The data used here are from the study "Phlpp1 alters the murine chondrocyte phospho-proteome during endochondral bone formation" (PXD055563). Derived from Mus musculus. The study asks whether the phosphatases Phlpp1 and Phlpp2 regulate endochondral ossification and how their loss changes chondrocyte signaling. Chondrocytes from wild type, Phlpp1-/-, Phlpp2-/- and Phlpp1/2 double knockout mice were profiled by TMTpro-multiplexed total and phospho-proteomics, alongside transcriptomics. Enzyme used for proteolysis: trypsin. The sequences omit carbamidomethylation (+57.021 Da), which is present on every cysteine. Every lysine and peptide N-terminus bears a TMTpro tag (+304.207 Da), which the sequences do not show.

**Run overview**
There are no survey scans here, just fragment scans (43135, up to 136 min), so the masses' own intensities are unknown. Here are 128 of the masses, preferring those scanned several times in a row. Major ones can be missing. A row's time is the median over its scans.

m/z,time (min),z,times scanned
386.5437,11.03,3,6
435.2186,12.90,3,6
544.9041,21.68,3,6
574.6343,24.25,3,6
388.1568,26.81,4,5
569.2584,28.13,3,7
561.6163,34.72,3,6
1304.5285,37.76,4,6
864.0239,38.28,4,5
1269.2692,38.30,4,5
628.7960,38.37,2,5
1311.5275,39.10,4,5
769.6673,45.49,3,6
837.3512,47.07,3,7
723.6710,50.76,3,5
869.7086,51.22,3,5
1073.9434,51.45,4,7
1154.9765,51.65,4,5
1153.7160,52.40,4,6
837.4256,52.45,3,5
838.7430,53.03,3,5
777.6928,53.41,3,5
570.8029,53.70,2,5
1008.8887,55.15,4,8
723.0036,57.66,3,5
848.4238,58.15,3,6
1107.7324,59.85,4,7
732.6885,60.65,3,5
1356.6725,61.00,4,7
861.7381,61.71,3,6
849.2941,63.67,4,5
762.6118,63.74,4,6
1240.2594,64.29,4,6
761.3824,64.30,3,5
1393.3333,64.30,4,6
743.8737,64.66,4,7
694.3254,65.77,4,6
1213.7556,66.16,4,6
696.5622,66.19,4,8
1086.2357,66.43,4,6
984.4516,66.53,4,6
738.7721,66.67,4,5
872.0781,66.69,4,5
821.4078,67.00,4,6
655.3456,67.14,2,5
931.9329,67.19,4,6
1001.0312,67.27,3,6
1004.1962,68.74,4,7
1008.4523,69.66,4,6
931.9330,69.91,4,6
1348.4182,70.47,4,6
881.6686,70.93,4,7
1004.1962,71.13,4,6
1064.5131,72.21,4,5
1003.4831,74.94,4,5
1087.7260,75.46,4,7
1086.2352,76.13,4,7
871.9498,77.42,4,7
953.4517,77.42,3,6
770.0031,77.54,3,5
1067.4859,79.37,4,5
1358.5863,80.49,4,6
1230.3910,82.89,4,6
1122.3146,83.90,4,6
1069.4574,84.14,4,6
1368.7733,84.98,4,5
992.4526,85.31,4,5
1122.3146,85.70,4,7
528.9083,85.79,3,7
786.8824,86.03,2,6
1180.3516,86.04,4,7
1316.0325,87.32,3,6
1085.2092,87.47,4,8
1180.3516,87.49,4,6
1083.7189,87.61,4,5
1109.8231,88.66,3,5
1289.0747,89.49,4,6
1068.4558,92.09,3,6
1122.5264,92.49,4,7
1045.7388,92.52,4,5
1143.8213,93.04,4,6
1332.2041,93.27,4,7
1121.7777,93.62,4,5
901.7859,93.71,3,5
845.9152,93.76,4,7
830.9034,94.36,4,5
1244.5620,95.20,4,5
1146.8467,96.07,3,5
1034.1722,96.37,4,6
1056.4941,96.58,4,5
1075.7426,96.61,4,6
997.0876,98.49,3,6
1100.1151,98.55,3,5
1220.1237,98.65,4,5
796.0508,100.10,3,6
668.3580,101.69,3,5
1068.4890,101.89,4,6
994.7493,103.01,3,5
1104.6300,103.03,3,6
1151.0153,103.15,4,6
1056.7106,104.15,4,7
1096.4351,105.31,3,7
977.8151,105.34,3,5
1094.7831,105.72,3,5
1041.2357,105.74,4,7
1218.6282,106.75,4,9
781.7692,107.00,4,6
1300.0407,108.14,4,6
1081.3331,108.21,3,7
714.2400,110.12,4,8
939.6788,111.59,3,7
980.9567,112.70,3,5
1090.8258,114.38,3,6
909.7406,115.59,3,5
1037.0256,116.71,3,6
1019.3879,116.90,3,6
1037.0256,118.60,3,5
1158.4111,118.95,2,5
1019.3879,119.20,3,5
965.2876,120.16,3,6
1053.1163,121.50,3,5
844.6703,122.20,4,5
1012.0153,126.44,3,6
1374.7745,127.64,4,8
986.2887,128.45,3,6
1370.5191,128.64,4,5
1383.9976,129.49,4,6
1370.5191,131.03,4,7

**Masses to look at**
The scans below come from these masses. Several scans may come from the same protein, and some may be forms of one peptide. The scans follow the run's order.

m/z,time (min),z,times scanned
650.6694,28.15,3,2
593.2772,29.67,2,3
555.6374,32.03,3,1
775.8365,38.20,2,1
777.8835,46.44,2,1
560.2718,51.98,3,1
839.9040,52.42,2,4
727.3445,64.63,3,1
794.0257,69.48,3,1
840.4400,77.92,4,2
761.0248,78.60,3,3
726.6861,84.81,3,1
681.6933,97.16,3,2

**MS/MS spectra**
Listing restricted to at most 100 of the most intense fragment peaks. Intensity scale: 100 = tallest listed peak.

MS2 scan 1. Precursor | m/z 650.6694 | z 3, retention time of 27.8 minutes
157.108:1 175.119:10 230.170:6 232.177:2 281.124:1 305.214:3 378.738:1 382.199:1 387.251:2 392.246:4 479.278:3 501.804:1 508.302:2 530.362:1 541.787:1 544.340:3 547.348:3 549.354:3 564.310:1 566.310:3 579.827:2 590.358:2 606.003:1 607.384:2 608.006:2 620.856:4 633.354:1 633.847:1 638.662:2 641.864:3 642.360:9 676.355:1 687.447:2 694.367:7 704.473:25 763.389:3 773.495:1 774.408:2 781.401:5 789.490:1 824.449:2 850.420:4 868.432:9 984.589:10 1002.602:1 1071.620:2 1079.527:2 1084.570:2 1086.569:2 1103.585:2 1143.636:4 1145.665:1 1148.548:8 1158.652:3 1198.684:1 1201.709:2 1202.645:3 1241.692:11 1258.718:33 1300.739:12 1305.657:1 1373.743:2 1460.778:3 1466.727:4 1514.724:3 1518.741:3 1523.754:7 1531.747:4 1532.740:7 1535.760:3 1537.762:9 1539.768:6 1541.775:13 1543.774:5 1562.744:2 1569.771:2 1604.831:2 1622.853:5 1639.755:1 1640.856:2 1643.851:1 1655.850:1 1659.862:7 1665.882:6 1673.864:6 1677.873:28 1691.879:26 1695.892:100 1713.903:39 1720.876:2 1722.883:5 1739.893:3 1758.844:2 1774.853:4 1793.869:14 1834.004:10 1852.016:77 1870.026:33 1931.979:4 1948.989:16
Candidate sequences:
- SSSLTPGLGGPDSM[Oxidation]APR | 55%
Protein: Protein shisa-7 (Shisa7, Q8C3Q5), if the peptide is right
Fragment assignments: 157.108: y(1)-18 | 175.119: y(1) | 305.214: cleaved tag | 392.246: b(1) | 479.278: b(2) | 566.310: b(3) | 1143.636: b(10)-18

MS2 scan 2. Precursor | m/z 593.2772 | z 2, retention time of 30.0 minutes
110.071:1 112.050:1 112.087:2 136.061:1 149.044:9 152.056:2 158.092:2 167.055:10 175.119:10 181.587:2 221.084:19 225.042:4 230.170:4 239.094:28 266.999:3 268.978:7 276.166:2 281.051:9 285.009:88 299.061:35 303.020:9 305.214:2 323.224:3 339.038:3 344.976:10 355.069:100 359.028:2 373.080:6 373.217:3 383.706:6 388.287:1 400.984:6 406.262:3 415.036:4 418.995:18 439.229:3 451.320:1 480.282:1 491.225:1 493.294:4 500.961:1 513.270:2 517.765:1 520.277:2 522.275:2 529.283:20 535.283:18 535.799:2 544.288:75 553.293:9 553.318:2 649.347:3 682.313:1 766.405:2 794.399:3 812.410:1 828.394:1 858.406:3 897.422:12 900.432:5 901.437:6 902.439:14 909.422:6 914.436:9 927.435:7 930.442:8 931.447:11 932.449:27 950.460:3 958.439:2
Candidate sequences:
- TSSS[Phospho]YTR | 60%
- TSS[Phospho]SYTR | 35%
The doubt is over which residue is modified.
Protein: Protein phosphatase 1 regulatory subunit 12A (Ppp1r12a, Q9DBR7)
Fragment assignments, assuming the first: 112.087: imm R-17 | 158.092: y(1)-17 | 175.119: y(1) | 276.166: y(2) | 305.214: cleaved tag | 406.262: b(1) | 439.229: y(3) | 493.294: b(2) | 544.288: prec-98(2+) | 649.347: b(4)-98 | 682.313: y(6)-98 | 812.410: b(5)-98

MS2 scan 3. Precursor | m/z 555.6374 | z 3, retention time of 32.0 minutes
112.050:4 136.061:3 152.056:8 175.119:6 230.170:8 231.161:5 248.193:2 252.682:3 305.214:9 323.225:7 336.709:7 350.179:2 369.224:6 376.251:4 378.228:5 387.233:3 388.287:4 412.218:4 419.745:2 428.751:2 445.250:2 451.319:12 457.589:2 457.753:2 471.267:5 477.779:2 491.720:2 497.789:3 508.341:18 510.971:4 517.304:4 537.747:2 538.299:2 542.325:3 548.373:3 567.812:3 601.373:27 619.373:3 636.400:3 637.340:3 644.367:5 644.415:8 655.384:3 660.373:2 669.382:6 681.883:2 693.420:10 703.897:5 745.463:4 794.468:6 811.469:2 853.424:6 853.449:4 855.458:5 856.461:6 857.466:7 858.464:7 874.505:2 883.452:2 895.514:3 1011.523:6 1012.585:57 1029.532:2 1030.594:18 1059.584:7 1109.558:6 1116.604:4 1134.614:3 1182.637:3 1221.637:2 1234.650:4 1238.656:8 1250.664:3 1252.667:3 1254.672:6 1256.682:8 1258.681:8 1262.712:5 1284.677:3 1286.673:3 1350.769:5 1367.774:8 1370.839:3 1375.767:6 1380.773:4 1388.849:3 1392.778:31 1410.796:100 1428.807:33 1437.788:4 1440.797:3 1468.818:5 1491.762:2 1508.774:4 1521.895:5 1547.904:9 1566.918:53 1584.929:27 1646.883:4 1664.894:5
Candidate sequences:
- RAS[Phospho]ATTGQGK | 99%
Protein: Zinc finger protein 516 (Znf516, Q7TSH3)
Fragment assignments: 231.161: b(1)(2+) | 305.214: cleaved tag | 336.709: b(4)-98(2+) | 350.179: b(3)(2+) | 387.233: b(5)-98(2+) | 451.319: y(1) | 508.341: y(2) | 601.373: b(3)-98 | 619.373: y(3)-17 | 636.400: y(3) | 693.420: y(4) | 794.468: y(5) | 853.424: b(5)-18 | 874.505: b(6)-98 | 895.514: y(6) | 1059.584: b(8)-98 | 1116.604: b(9)-98 | 1664.894: prec

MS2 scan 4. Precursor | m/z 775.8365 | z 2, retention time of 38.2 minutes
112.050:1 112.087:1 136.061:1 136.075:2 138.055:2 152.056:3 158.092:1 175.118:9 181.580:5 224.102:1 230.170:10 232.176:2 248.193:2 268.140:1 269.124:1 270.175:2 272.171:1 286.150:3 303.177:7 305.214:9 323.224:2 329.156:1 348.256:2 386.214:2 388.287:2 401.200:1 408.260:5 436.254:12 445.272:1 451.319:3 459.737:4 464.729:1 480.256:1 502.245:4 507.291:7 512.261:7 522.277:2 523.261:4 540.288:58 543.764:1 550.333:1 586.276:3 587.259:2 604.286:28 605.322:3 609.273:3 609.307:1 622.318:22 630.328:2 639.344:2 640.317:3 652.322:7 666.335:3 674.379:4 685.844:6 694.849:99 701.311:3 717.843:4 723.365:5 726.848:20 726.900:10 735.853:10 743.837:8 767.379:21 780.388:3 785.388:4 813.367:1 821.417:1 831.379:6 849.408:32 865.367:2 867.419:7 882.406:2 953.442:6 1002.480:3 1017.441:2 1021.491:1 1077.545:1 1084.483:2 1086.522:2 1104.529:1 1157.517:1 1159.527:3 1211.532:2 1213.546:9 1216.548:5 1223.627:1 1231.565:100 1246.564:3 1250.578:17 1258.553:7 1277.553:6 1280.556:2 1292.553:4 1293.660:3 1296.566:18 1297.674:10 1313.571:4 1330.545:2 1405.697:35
Candidate sequences:
- MADTGS[Phospho]PGM[Oxidation]QR | 99%
Protein: Kinesin-like protein KIF1B (Kif1b, Q60575)
Fragment assignments: 112.087: imm R-17 | 158.092: y(1)-17 | 175.118: y(1) | 286.150: y(2)-17 | 303.177: y(2) | 305.214: cleaved tag | 386.214: y(3)-64 | 408.260: a(1) | 436.254: b(1) | 507.291: b(2) | 540.288: y(5)-64 | 587.259: y(5)-17 | 604.286: y(5) | 622.318: b(3) | 723.365: b(4) | 726.848: prec-98(2+) | 743.837: prec-64(2+) | 780.388: b(5) | 831.379: y(8)-98 | 849.408: b(6)-98 | 1017.441: y(10)-98

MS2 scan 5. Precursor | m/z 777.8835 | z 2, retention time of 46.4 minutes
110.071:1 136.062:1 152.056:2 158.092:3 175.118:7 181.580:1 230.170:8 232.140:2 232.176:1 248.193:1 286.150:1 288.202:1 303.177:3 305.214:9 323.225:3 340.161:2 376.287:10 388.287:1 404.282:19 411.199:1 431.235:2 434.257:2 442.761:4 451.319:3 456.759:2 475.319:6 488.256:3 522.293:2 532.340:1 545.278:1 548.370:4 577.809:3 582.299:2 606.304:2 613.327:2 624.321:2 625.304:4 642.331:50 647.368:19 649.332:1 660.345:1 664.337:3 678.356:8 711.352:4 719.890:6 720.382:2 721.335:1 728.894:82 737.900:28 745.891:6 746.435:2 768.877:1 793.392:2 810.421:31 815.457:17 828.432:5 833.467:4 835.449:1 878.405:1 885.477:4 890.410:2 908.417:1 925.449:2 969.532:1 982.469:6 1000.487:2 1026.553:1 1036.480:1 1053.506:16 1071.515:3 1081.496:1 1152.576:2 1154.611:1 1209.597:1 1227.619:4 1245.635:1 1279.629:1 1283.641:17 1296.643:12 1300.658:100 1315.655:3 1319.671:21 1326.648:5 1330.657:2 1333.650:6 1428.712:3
Candidate sequences:
- VAGDVS[Phospho]PGGQAGR | 99%
Protein: Zinc finger protein 516 (Znf516, Q7TSH3)
Fragment assignments: 158.092: y(1)-17 | 175.118: y(1) | 232.140: y(2) | 286.150: y(3)-17 | 303.177: y(3) | 305.214: cleaved tag | 340.161: PGGQ internal | 376.287: a(1) | 404.282: b(1) | 411.199: PGGQA internal | 431.235: y(4) | 475.319: b(2) | 488.256: y(5) | 532.340: b(3) | 545.278: y(6) | 625.304: y(7)-17 | 642.331: y(7) | 647.368: b(4) | 711.352: y(8)-98 | 728.894: prec-98(2+) | 746.435: b(5) | 768.877: prec-18(2+) | 810.421: y(9)-98 | 815.457: b(6)-98 | 925.449: y(10)-98 | 969.532: b(8)-98 | 982.469: y(11)-98 | 1026.553: b(9)-98 | 1053.506: y(12)-98 | 1154.611: b(10)-98

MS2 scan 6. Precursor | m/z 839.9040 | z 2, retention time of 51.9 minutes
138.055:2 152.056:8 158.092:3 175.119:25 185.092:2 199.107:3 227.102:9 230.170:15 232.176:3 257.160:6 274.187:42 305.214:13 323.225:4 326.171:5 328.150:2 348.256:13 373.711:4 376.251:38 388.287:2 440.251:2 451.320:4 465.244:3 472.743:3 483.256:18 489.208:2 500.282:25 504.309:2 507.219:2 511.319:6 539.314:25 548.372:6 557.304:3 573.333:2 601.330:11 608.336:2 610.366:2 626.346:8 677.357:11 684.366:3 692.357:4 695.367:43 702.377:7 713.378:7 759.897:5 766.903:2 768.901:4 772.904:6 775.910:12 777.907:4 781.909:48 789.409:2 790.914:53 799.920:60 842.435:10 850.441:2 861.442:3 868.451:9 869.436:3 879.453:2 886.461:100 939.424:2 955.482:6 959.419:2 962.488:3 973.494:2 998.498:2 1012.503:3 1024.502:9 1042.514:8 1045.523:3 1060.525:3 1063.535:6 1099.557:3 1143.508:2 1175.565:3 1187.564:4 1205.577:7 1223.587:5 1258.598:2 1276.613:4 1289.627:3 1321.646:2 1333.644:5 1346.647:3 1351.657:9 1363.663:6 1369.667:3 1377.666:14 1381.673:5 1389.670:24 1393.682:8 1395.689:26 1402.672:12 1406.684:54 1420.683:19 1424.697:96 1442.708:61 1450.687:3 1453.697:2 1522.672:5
Candidate sequences:
- AYSS[Phospho]PSTTPEVR | 98%
Protein: Protein Smaug homolog 1 (Samd4a, Q8CBY1)
Fragment assignments: 158.092: y(1)-17 | 175.119: y(1) | 185.092: PS internal | 199.107: TP internal | 227.102: PE internal | 257.160: y(2)-17 | 274.187: y(2) | 305.214: cleaved tag | 326.171: PEV internal | 328.150: TPE internal | 348.256: a(1) | 376.251: b(1) | 483.256: y(4)-17 | 500.282: y(4) | 511.319: a(2) | 539.314: b(2) | 601.330: y(5) | 608.336: b(3)-18 | 626.346: b(3) | 684.366: y(6)-18 | 695.367: b(4)-98 | 702.377: y(6) | 789.409: y(7) | 790.914: prec-98(2+) | 868.451: y(8)-18 | 869.436: y(8)-17 | 879.453: b(6)-98 | 886.461: y(8) | 955.482: y(9)-98 | 959.419: b(6)-18 | 1042.514: y(10)-98 | 1205.577: y(11)-98

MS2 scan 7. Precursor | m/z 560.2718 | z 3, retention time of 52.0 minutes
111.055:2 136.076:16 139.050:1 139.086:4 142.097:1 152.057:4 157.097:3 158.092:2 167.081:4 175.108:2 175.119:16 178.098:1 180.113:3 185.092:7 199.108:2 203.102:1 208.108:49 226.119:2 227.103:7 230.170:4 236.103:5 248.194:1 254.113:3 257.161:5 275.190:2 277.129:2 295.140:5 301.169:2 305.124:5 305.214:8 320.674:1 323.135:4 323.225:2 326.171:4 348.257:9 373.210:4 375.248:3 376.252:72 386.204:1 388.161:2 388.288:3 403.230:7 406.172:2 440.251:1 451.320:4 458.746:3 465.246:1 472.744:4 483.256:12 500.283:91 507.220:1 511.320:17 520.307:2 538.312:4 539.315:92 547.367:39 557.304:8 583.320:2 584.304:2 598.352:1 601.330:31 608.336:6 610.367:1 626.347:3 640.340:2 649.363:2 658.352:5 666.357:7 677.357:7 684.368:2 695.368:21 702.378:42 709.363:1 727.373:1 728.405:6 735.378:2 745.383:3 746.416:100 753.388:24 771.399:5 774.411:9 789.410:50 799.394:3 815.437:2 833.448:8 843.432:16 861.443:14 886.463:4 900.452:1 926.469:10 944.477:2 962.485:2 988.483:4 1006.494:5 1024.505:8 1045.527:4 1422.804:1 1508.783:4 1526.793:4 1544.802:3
The same neutral mass as scan 6, at another charge and at about the same time. The peaks in common include that scan's b(2), b(3), y(1), y(4), y(5), y(6), y(7) and y(8).
Candidate sequences:
- AYSS[Phospho]PSTTPEVR | 95%
Protein: Protein Smaug homolog 1 (Samd4a, Q8CBY1)
Fragment assignments: 136.076: imm Y | 157.097: PS-28 internal | 158.092: y(1)-17 | 167.081: PS-18 internal | 175.108: TT-28 internal | 175.119: y(1) | 185.092: PS internal | 199.108: TP internal | 203.102: TT internal | 227.103: PE internal | 257.161: y(2)-17 | 301.169: y(5)(2+) | 305.214: cleaved tag | 326.171: PEV internal | 348.257: a(1) | 376.252: b(1) | 386.204: y(3)-17 | 403.230: y(3) | 483.256: y(4)-17 | 500.283: y(4) | 511.320: a(2) | 539.315: b(2) | 583.320: y(5)-18 | 584.304: y(5)-17 | 598.352: a(3) | 601.330: y(5) | 608.336: b(3)-18 | 626.347: b(3) | 684.368: y(6)-18 | 695.368: b(4)-98 | 702.378: y(6) | 771.399: y(7)-18 | 789.410: y(7) | 886.463: y(8)

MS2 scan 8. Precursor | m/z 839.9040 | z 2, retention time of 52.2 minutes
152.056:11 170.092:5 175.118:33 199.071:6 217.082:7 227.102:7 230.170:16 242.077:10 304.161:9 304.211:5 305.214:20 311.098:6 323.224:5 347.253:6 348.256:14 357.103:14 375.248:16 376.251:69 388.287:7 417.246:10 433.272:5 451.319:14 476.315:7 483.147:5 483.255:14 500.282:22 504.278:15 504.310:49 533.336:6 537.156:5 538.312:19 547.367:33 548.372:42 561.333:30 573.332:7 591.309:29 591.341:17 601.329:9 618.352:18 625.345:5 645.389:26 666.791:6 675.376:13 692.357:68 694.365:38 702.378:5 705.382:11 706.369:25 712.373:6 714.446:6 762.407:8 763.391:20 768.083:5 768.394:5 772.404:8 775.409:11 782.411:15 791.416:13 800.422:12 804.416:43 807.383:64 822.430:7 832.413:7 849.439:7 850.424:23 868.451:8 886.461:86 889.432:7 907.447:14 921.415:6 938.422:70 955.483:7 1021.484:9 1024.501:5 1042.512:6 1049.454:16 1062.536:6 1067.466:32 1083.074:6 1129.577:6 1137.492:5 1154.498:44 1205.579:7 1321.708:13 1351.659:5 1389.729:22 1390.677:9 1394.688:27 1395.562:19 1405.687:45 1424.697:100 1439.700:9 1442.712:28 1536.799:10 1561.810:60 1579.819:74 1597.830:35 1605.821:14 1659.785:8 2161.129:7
The same precursor as scan 6 and at about the same time. Shared peaks include that scan's b(1), y(1), y(4), y(5), y(6) and y(8).
Candidate sequences:
- AYSS[Phospho]PSTTPEVR | 85%
Protein: Protein Smaug homolog 1 (Samd4a, Q8CBY1)
Fragment assignments: 175.118: y(1) | 305.214: cleaved tag | 348.256: a(1) | 376.251: b(1) | 483.255: y(4)-17 | 500.282: y(4) | 601.329: y(5) | 702.378: y(6) | 868.451: y(8)-18 | 886.461: y(8) | 955.483: y(9)-98 | 1042.512: y(10)-98 | 1205.579: y(11)-98

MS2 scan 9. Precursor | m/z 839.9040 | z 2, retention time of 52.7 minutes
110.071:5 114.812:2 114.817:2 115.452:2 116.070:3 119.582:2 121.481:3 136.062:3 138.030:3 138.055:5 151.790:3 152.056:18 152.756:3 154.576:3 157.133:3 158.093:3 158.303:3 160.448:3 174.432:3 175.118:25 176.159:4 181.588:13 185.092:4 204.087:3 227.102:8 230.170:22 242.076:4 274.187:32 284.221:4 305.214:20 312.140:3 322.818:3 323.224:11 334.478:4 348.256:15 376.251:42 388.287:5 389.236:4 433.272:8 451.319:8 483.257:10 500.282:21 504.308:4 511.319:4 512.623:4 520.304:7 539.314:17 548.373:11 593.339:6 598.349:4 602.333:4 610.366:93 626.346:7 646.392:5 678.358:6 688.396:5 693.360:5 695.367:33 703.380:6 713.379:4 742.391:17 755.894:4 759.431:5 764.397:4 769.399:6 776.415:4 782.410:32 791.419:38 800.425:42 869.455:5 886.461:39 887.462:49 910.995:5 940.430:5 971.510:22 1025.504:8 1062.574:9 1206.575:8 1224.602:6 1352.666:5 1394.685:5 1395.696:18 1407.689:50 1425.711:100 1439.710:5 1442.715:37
The same precursor as scan 6. Recurring here: scan 6's b(1), b(2), b(3), y(1), y(2), y(4) and y(8).
Candidate sequences:
- AYSS[Phospho]PSTTPEVR | 98%
Protein: Protein Smaug homolog 1 (Samd4a, Q8CBY1)
Fragment assignments: 158.093: y(1)-17 | 175.118: y(1) | 274.187: y(2) | 305.214: cleaved tag | 348.256: a(1) | 376.251: b(1) | 483.257: y(4)-17 | 500.282: y(4) | 511.319: a(2) | 539.314: b(2) | 598.349: a(3) | 626.346: b(3) | 695.367: b(4)-98 | 886.461: y(8)

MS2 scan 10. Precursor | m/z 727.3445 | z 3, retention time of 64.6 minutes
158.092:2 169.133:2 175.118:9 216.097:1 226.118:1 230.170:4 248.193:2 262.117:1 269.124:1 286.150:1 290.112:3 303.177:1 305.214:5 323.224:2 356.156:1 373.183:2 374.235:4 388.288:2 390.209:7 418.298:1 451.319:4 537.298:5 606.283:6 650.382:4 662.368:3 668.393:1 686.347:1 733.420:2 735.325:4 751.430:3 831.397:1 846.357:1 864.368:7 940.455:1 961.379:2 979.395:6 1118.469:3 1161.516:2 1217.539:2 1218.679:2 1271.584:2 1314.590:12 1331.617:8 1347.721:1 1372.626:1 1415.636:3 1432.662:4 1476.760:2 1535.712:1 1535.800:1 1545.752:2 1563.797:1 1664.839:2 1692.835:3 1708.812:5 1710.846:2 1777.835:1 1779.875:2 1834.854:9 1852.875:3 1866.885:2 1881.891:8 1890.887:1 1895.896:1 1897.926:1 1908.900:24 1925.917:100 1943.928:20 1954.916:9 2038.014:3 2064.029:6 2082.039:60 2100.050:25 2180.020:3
Candidate sequences:
- S[Phospho]YLTPVRDEESESQR | 98%
Protein: Protein phosphatase 1 regulatory subunit 12A (Ppp1r12a, Q9DBR7)
Fragment assignments: 158.092: y(1)-17 | 175.118: y(1) | 286.150: y(2)-17 | 303.177: y(2) | 305.214: cleaved tag | 373.183: y(3)-17 | 390.209: y(3) | 537.298: b(2)-98 | 606.283: y(5) | 650.382: b(3)-98 | 735.325: y(6) | 751.430: b(4)-98 | 831.397: b(11)(2+) | 846.357: y(7)-18 | 864.368: y(7) | 961.379: y(8)-18 | 979.395: y(8) | 1118.469: y(9)-17 | 1217.539: y(10)-17 | 1218.679: b(8)-98 | 1314.590: y(11)-17 | 1331.617: y(11) | 1347.721: b(9)-98 | 1415.636: y(12)-17 | 1432.662: y(12) | 1476.760: b(10)-98 | 1545.752: y(13) | 1563.797: b(11)-98 | 1692.835: b(12)-98 | 1708.812: y(14) | 1779.875: b(13)-98 | 2180.020: prec

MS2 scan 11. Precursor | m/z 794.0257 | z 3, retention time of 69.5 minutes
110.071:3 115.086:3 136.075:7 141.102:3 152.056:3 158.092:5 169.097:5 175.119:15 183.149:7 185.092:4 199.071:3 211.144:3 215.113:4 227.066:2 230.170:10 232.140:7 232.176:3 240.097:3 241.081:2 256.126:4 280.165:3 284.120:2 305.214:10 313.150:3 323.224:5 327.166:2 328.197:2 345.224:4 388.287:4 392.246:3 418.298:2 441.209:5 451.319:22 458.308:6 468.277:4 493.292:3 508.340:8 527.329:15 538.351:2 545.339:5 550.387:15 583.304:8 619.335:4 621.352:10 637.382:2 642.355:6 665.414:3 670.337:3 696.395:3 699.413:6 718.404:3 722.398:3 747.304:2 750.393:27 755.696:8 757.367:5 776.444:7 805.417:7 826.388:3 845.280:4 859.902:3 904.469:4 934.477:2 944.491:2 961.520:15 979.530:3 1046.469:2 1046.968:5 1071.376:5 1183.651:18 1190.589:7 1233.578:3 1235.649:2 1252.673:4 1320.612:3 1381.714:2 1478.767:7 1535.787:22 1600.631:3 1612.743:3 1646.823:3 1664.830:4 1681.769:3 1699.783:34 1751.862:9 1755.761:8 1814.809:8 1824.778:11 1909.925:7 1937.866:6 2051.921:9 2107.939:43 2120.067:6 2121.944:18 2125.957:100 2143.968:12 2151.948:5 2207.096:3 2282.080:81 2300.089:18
Candidate sequences:
- YDSSSTSSSDRYDS[Phospho]LLGR | 95%
Protein: Protein phosphatase 1 regulatory subunit 12A (Ppp1r12a, Q9DBR7)
Fragment assignments: 136.075: imm Y | 158.092: y(1)-17 | 175.119: y(1) | 215.113: y(2)-17 | 232.140: y(2) | 305.214: cleaved tag | 328.197: y(3)-17 | 345.224: y(3) | 458.308: y(4) | 468.277: b(1) | 527.329: y(5)-98 | 583.304: b(2) | 642.355: y(6)-98 | 670.337: b(3) | 757.367: b(4) | 805.417: y(7)-98 | 826.388: b(5)-18 | 961.520: y(8)-98 | 1612.743: y(15)-98 | 1699.783: y(16)-98 | 1755.761: b(13) | 1814.809: y(17)-98 | 1824.778: b(14)-98 | 1937.866: b(15)-98

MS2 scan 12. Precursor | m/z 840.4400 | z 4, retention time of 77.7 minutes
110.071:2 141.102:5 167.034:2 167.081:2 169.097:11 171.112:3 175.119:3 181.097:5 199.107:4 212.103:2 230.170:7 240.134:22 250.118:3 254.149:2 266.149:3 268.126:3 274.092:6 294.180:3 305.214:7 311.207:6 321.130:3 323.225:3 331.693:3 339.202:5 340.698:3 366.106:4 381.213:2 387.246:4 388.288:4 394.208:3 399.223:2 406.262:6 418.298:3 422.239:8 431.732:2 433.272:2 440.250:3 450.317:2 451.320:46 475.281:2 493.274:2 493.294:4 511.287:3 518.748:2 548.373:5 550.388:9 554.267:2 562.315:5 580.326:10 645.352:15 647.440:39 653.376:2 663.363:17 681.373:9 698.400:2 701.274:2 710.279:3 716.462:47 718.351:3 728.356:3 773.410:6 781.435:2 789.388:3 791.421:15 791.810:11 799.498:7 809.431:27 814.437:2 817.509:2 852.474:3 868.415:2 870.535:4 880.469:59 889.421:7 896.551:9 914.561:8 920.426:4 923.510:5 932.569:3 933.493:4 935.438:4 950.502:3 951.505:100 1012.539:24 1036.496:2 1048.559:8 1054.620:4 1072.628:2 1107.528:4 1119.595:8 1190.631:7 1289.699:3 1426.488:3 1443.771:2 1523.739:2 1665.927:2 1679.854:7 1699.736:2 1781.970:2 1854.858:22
Candidate sequences:
- TSSTQAAPAAVTAPTLSSNQGTPTS[Phospho]PVK | 99%
Protein: Protein phosphatase 1 regulatory subunit 12A (Ppp1r12a, Q9DBR7)
Fragment assignments: 141.102: AP-28 internal | 169.097: AP internal | 171.112: AV internal | 181.097: PT-18 internal | 199.107: PT internal | 240.134: AAP internal | 305.214: cleaved tag | 339.202: PAAV internal | 366.106: PTS[Phospho] internal | 399.223: PTLS internal | 406.262: b(1) | 440.250: PAAVT internal | 451.320: y(1) | 475.281: b(2)-18 | 493.294: b(2) | 511.287: PAAVTA internal | 550.388: y(2) | 562.315: b(3)-18 | 580.326: b(3) | 647.440: y(3) | 653.376: a(4) | 663.363: b(4)-18 | 681.373: b(4) | 716.462: y(4)-98 | 781.435: a(5) | 791.421: b(5)-18 | 809.431: b(5) | 814.437: y(4) | 817.509: y(5)-98 | 852.474: a(6) | 880.469: b(6) | 914.561: y(6)-98 | 923.510: a(7) | 933.493: b(7)-18 | 951.505: b(7) | 1012.539: y(6) | 1048.559: b(8) | 1072.628: y(8)-98 | 1119.595: b(9) | 1190.631: b(10) | 1289.699: b(11) | 1443.771: b(13)-18

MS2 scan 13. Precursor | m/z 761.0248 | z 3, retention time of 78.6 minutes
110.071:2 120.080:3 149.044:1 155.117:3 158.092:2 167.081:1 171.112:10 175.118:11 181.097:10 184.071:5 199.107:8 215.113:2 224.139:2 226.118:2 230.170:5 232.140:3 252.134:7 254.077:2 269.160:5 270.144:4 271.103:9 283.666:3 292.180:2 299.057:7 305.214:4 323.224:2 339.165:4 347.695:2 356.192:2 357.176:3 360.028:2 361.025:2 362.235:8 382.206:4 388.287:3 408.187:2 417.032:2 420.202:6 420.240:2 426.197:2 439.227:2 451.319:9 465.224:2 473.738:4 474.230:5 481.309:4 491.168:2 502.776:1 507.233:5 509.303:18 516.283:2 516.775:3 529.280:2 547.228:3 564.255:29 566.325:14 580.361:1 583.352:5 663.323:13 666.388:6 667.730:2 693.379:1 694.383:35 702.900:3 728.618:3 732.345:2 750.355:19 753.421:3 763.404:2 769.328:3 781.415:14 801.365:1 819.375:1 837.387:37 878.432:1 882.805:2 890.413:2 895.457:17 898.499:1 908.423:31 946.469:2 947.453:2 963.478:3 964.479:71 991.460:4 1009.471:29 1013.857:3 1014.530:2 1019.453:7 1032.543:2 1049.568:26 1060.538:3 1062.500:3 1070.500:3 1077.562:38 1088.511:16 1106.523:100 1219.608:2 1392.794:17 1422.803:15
Candidate sequences:
- GFGQSNS[Phospho]LPTASSVGSGMGR | 99%
Protein: Protein Smaug homolog 1 (Samd4a, Q8CBY1)
Fragment assignments: 120.080: imm F | 158.092: y(1)-17 | 171.112: PT-28 internal | 175.118: y(1) | 181.097: PT-18 internal | 199.107: PT internal | 215.113: y(2)-17 | 232.140: y(2) | 252.134: PTA-18 internal | 270.144: PTA internal | 305.214: cleaved tag | 357.176: PTAS internal | 362.235: b(1) | 420.202: y(4) | 481.309: a(2) | 507.233: y(5) | 509.303: b(2) | 547.228: y(6)-17 | 564.255: y(6) | 566.325: b(3) | 663.323: y(7) | 666.388: a(4) | 694.383: b(4) | 732.345: y(8)-18 | 750.355: y(8) | 753.421: a(5) | 763.404: b(5)-18 | 781.415: b(5) | 819.375: y(9)-18 | 837.387: y(9) | 878.432: b(6)-17 | 890.413: y(10)-18 | 895.457: b(6) | 908.423: y(10) | 964.479: b(7)-98 | 991.460: y(11)-18 | 1009.471: y(11) | 1077.562: b(8)-98 | 1088.511: y(12)-18 | 1106.523: y(12) | 1219.608: y(13)

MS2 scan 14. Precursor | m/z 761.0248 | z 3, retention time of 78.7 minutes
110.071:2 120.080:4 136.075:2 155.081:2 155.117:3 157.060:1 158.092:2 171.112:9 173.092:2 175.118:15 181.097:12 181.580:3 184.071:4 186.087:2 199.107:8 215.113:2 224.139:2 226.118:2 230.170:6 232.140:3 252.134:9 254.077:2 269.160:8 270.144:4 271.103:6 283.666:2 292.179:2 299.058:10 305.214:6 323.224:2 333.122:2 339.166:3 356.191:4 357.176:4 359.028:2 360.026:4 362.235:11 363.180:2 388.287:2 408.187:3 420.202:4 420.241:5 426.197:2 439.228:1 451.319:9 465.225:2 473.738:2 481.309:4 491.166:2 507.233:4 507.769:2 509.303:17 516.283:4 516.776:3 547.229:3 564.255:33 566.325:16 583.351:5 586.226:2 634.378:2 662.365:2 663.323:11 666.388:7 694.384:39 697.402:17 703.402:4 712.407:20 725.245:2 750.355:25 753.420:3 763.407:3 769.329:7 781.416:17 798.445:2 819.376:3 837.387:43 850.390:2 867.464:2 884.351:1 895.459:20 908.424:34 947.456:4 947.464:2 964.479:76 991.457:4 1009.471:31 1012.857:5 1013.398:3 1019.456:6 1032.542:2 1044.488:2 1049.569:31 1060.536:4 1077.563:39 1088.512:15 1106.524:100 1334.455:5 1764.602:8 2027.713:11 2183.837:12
Same precursor as scan 13 and at about the same time. Shared peaks include scan 13's y(5), y(6), y(7), y(8), y(9), y(10), y(11) and y(12).
Candidate sequences:
- GFGQSNS[Phospho]LPTASSVGSGMGR | 99%
Protein: Protein Smaug homolog 1 (Samd4a, Q8CBY1)
Fragment assignments: 120.080: imm F | 155.081: TA-18 internal | 158.092: y(1)-17 | 171.112: PT-28 internal | 173.092: TA internal | 175.118: y(1) | 181.097: PT-18 internal | 186.087: GQ internal | 199.107: PT internal | 215.113: y(2)-17 | 232.140: y(2) | 252.134: PTA-18 internal | 270.144: PTA internal | 305.214: cleaved tag | 333.122: GSGM internal | 357.176: PTAS internal | 362.235: b(1) | 363.180: y(3) | 420.202: y(4) | 481.309: a(2) | 507.233: y(5) | 509.303: b(2) | 547.229: y(6)-17 | 564.255: y(6) | 566.325: b(3) | 663.323: y(7) | 666.388: a(4) | 694.384: b(4) | 750.355: y(8) | 753.420: a(5) | 763.407: b(5)-18 | 781.416: b(5) | 819.376: y(9)-18 | 837.387: y(9) | 867.464: a(6) | 895.459: b(6) | 908.424: y(10) | 964.479: b(7)-98 | 991.457: y(11)-18 | 1009.471: y(11) | 1077.563: b(8)-98 | 1088.512: y(12)-18 | 1106.524: y(12)

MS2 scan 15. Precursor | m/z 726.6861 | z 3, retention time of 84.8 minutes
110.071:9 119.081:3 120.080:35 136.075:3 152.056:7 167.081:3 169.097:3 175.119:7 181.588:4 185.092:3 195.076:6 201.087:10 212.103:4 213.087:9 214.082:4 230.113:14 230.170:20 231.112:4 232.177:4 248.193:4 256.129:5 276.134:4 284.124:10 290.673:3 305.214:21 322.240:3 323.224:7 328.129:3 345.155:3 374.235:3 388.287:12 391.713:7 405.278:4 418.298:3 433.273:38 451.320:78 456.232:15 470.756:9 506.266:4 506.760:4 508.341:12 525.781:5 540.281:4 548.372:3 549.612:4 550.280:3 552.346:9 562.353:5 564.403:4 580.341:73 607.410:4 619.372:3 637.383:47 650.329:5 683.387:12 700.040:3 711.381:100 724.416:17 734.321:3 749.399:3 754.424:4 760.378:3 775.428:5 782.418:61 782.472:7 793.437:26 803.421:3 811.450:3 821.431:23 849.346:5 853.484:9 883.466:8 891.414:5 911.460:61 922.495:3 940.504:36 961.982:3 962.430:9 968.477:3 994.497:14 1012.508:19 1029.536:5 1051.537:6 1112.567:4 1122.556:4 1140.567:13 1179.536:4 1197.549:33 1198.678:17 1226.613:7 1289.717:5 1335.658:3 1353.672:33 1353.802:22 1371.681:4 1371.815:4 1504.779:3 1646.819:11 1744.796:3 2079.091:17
Candidate sequences:
- QFMAETQFS[Phospho]SGEK | 99%
Protein: Caprin-1 (Caprin1, Q60865)
Fragment assignments: 120.080: imm F | 201.087: AE internal | 212.103: TQ-18 internal | 230.113: TQ internal | 276.134: QF internal | 305.214: cleaved tag | 405.278: a(1) | 433.273: b(1) | 451.320: y(1) | 470.756: y(6)-98(2+) | 552.346: a(2) | 562.353: y(2)-18 | 580.341: b(2) | 619.372: y(3)-18 | 637.383: y(3) | 683.387: a(3) | 711.381: b(3) | 724.416: y(4) | 754.424: a(4) | 782.418: b(4) | 793.437: y(5)-98 | 883.466: a(5) | 891.414: y(5) | 911.460: b(5) | 940.504: y(6)-98 | 994.497: b(6)-18 | 1012.508: b(6) | 1112.567: a(7) | 1122.556: b(7)-18 | 1140.567: b(7)

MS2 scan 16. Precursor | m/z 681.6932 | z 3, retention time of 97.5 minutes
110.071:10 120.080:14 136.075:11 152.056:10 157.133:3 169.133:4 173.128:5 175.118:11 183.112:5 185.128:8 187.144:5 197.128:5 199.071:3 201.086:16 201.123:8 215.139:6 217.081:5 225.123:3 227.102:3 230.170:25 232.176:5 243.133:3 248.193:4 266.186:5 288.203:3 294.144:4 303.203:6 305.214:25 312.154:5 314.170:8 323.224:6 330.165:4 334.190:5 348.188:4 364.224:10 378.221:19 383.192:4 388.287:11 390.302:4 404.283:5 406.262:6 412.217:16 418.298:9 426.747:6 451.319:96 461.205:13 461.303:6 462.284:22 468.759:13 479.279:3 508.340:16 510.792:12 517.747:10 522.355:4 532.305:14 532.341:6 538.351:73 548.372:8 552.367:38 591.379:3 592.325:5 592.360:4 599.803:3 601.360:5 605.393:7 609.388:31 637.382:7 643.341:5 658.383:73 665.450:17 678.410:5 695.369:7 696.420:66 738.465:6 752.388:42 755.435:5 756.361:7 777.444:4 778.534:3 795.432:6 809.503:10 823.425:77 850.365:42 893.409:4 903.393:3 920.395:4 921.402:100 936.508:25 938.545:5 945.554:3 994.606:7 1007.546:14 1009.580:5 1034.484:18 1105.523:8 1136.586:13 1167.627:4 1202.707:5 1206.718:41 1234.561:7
Candidate sequences:
- TGS[Phospho]YGALAEISASK | 98%
Protein: Protein phosphatase 1 regulatory subunit 12A (Ppp1r12a, Q9DBR7)
Fragment assignments: 136.075: imm Y | 157.133: AL-28 internal | 173.128: IS-28 internal | 183.112: IS-18 internal | 185.128: AL internal | 201.086: AE internal | 201.123: IS internal | 215.139: EI-28 internal | 225.123: EI-18 internal | 243.133: EI internal | 305.214: cleaved tag | 312.154: EIS-18 internal | 314.170: LAE internal | 330.165: EIS internal | 406.262: b(1) | 451.319: y(1) | 532.305: b(3)-98 | 538.351: y(2) | 591.379: y(3)-18 | 592.360: y(3)-17 | 609.388: y(3) | 678.410: y(4)-18 | 695.369: b(4)-98 | 696.420: y(4) | 752.388: b(5)-98 | 809.503: y(5) | 823.425: b(6)-98 | 850.365: b(5) | 893.409: a(6) | 903.393: b(6)-18 | 921.402: b(6) | 936.508: b(7)-98 | 938.545: y(6) | 1007.546: b(8)-98 | 1009.580: y(7) | 1034.484: b(7) | 1105.523: b(8) | 1136.586: b(9)-98 | 1234.561: b(9)

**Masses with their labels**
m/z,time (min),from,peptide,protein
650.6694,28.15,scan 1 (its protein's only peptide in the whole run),SSSLTPGLGGPDSM[Oxidation]APR (uncertain),"Shisa7, if the peptide is right (rests on one peptide)"
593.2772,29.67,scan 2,TSSS[Phospho]YTR (site uncertain),Ppp1r12a
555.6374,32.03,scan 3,RAS[Phospho]ATTGQGK,Znf516
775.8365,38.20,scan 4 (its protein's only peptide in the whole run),MADTGS[Phospho]PGM[Oxidation]QR,Kif1b (rests on one peptide)
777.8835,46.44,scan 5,VAGDVS[Phospho]PGGQAGR,Znf516
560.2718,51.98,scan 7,AYSS[Phospho]PSTTPEVR,Samd4a
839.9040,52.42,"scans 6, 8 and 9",AYSS[Phospho]PSTTPEVR,Samd4a
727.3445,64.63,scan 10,S[Phospho]YLTPVRDEESESQR,Ppp1r12a
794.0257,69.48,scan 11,YDSSSTSSSDRYDS[Phospho]LLGR,Ppp1r12a
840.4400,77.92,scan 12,TSSTQAAPAAVTAPTLSSNQGTPTS[Phospho]PVK,Ppp1r12a
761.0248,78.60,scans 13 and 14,GFGQSNS[Phospho]LPTASSVGSGMGR,Samd4a
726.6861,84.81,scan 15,QFMAETQFS[Phospho]SGEK,Caprin1
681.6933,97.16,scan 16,TGS[Phospho]YGALAEISASK,Ppp1r12a

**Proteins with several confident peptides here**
- Scans 2, 10, 11, 12 and 16: 5 peptides of Protein phosphatase 1 regulatory subunit 12A (Ppp1r12a, Q9DBR7). These scans cover residues 385-412, 443-456, 524-530, 666-680 and 889-906 of its 1029 residues.
- Scans 3 and 5: 2 peptides of Zinc finger protein 516 (Znf516, Q7TSH3). These scans cover residues 382-394 and 493-502 of its 1157 residues.
- Scans 6, 7, 8, 9, 13 and 14: 2 peptides of Protein Smaug homolog 1 (Samd4a, Q8CBY1). These scans cover residues 417-428 and 567-586 of its 711 residues.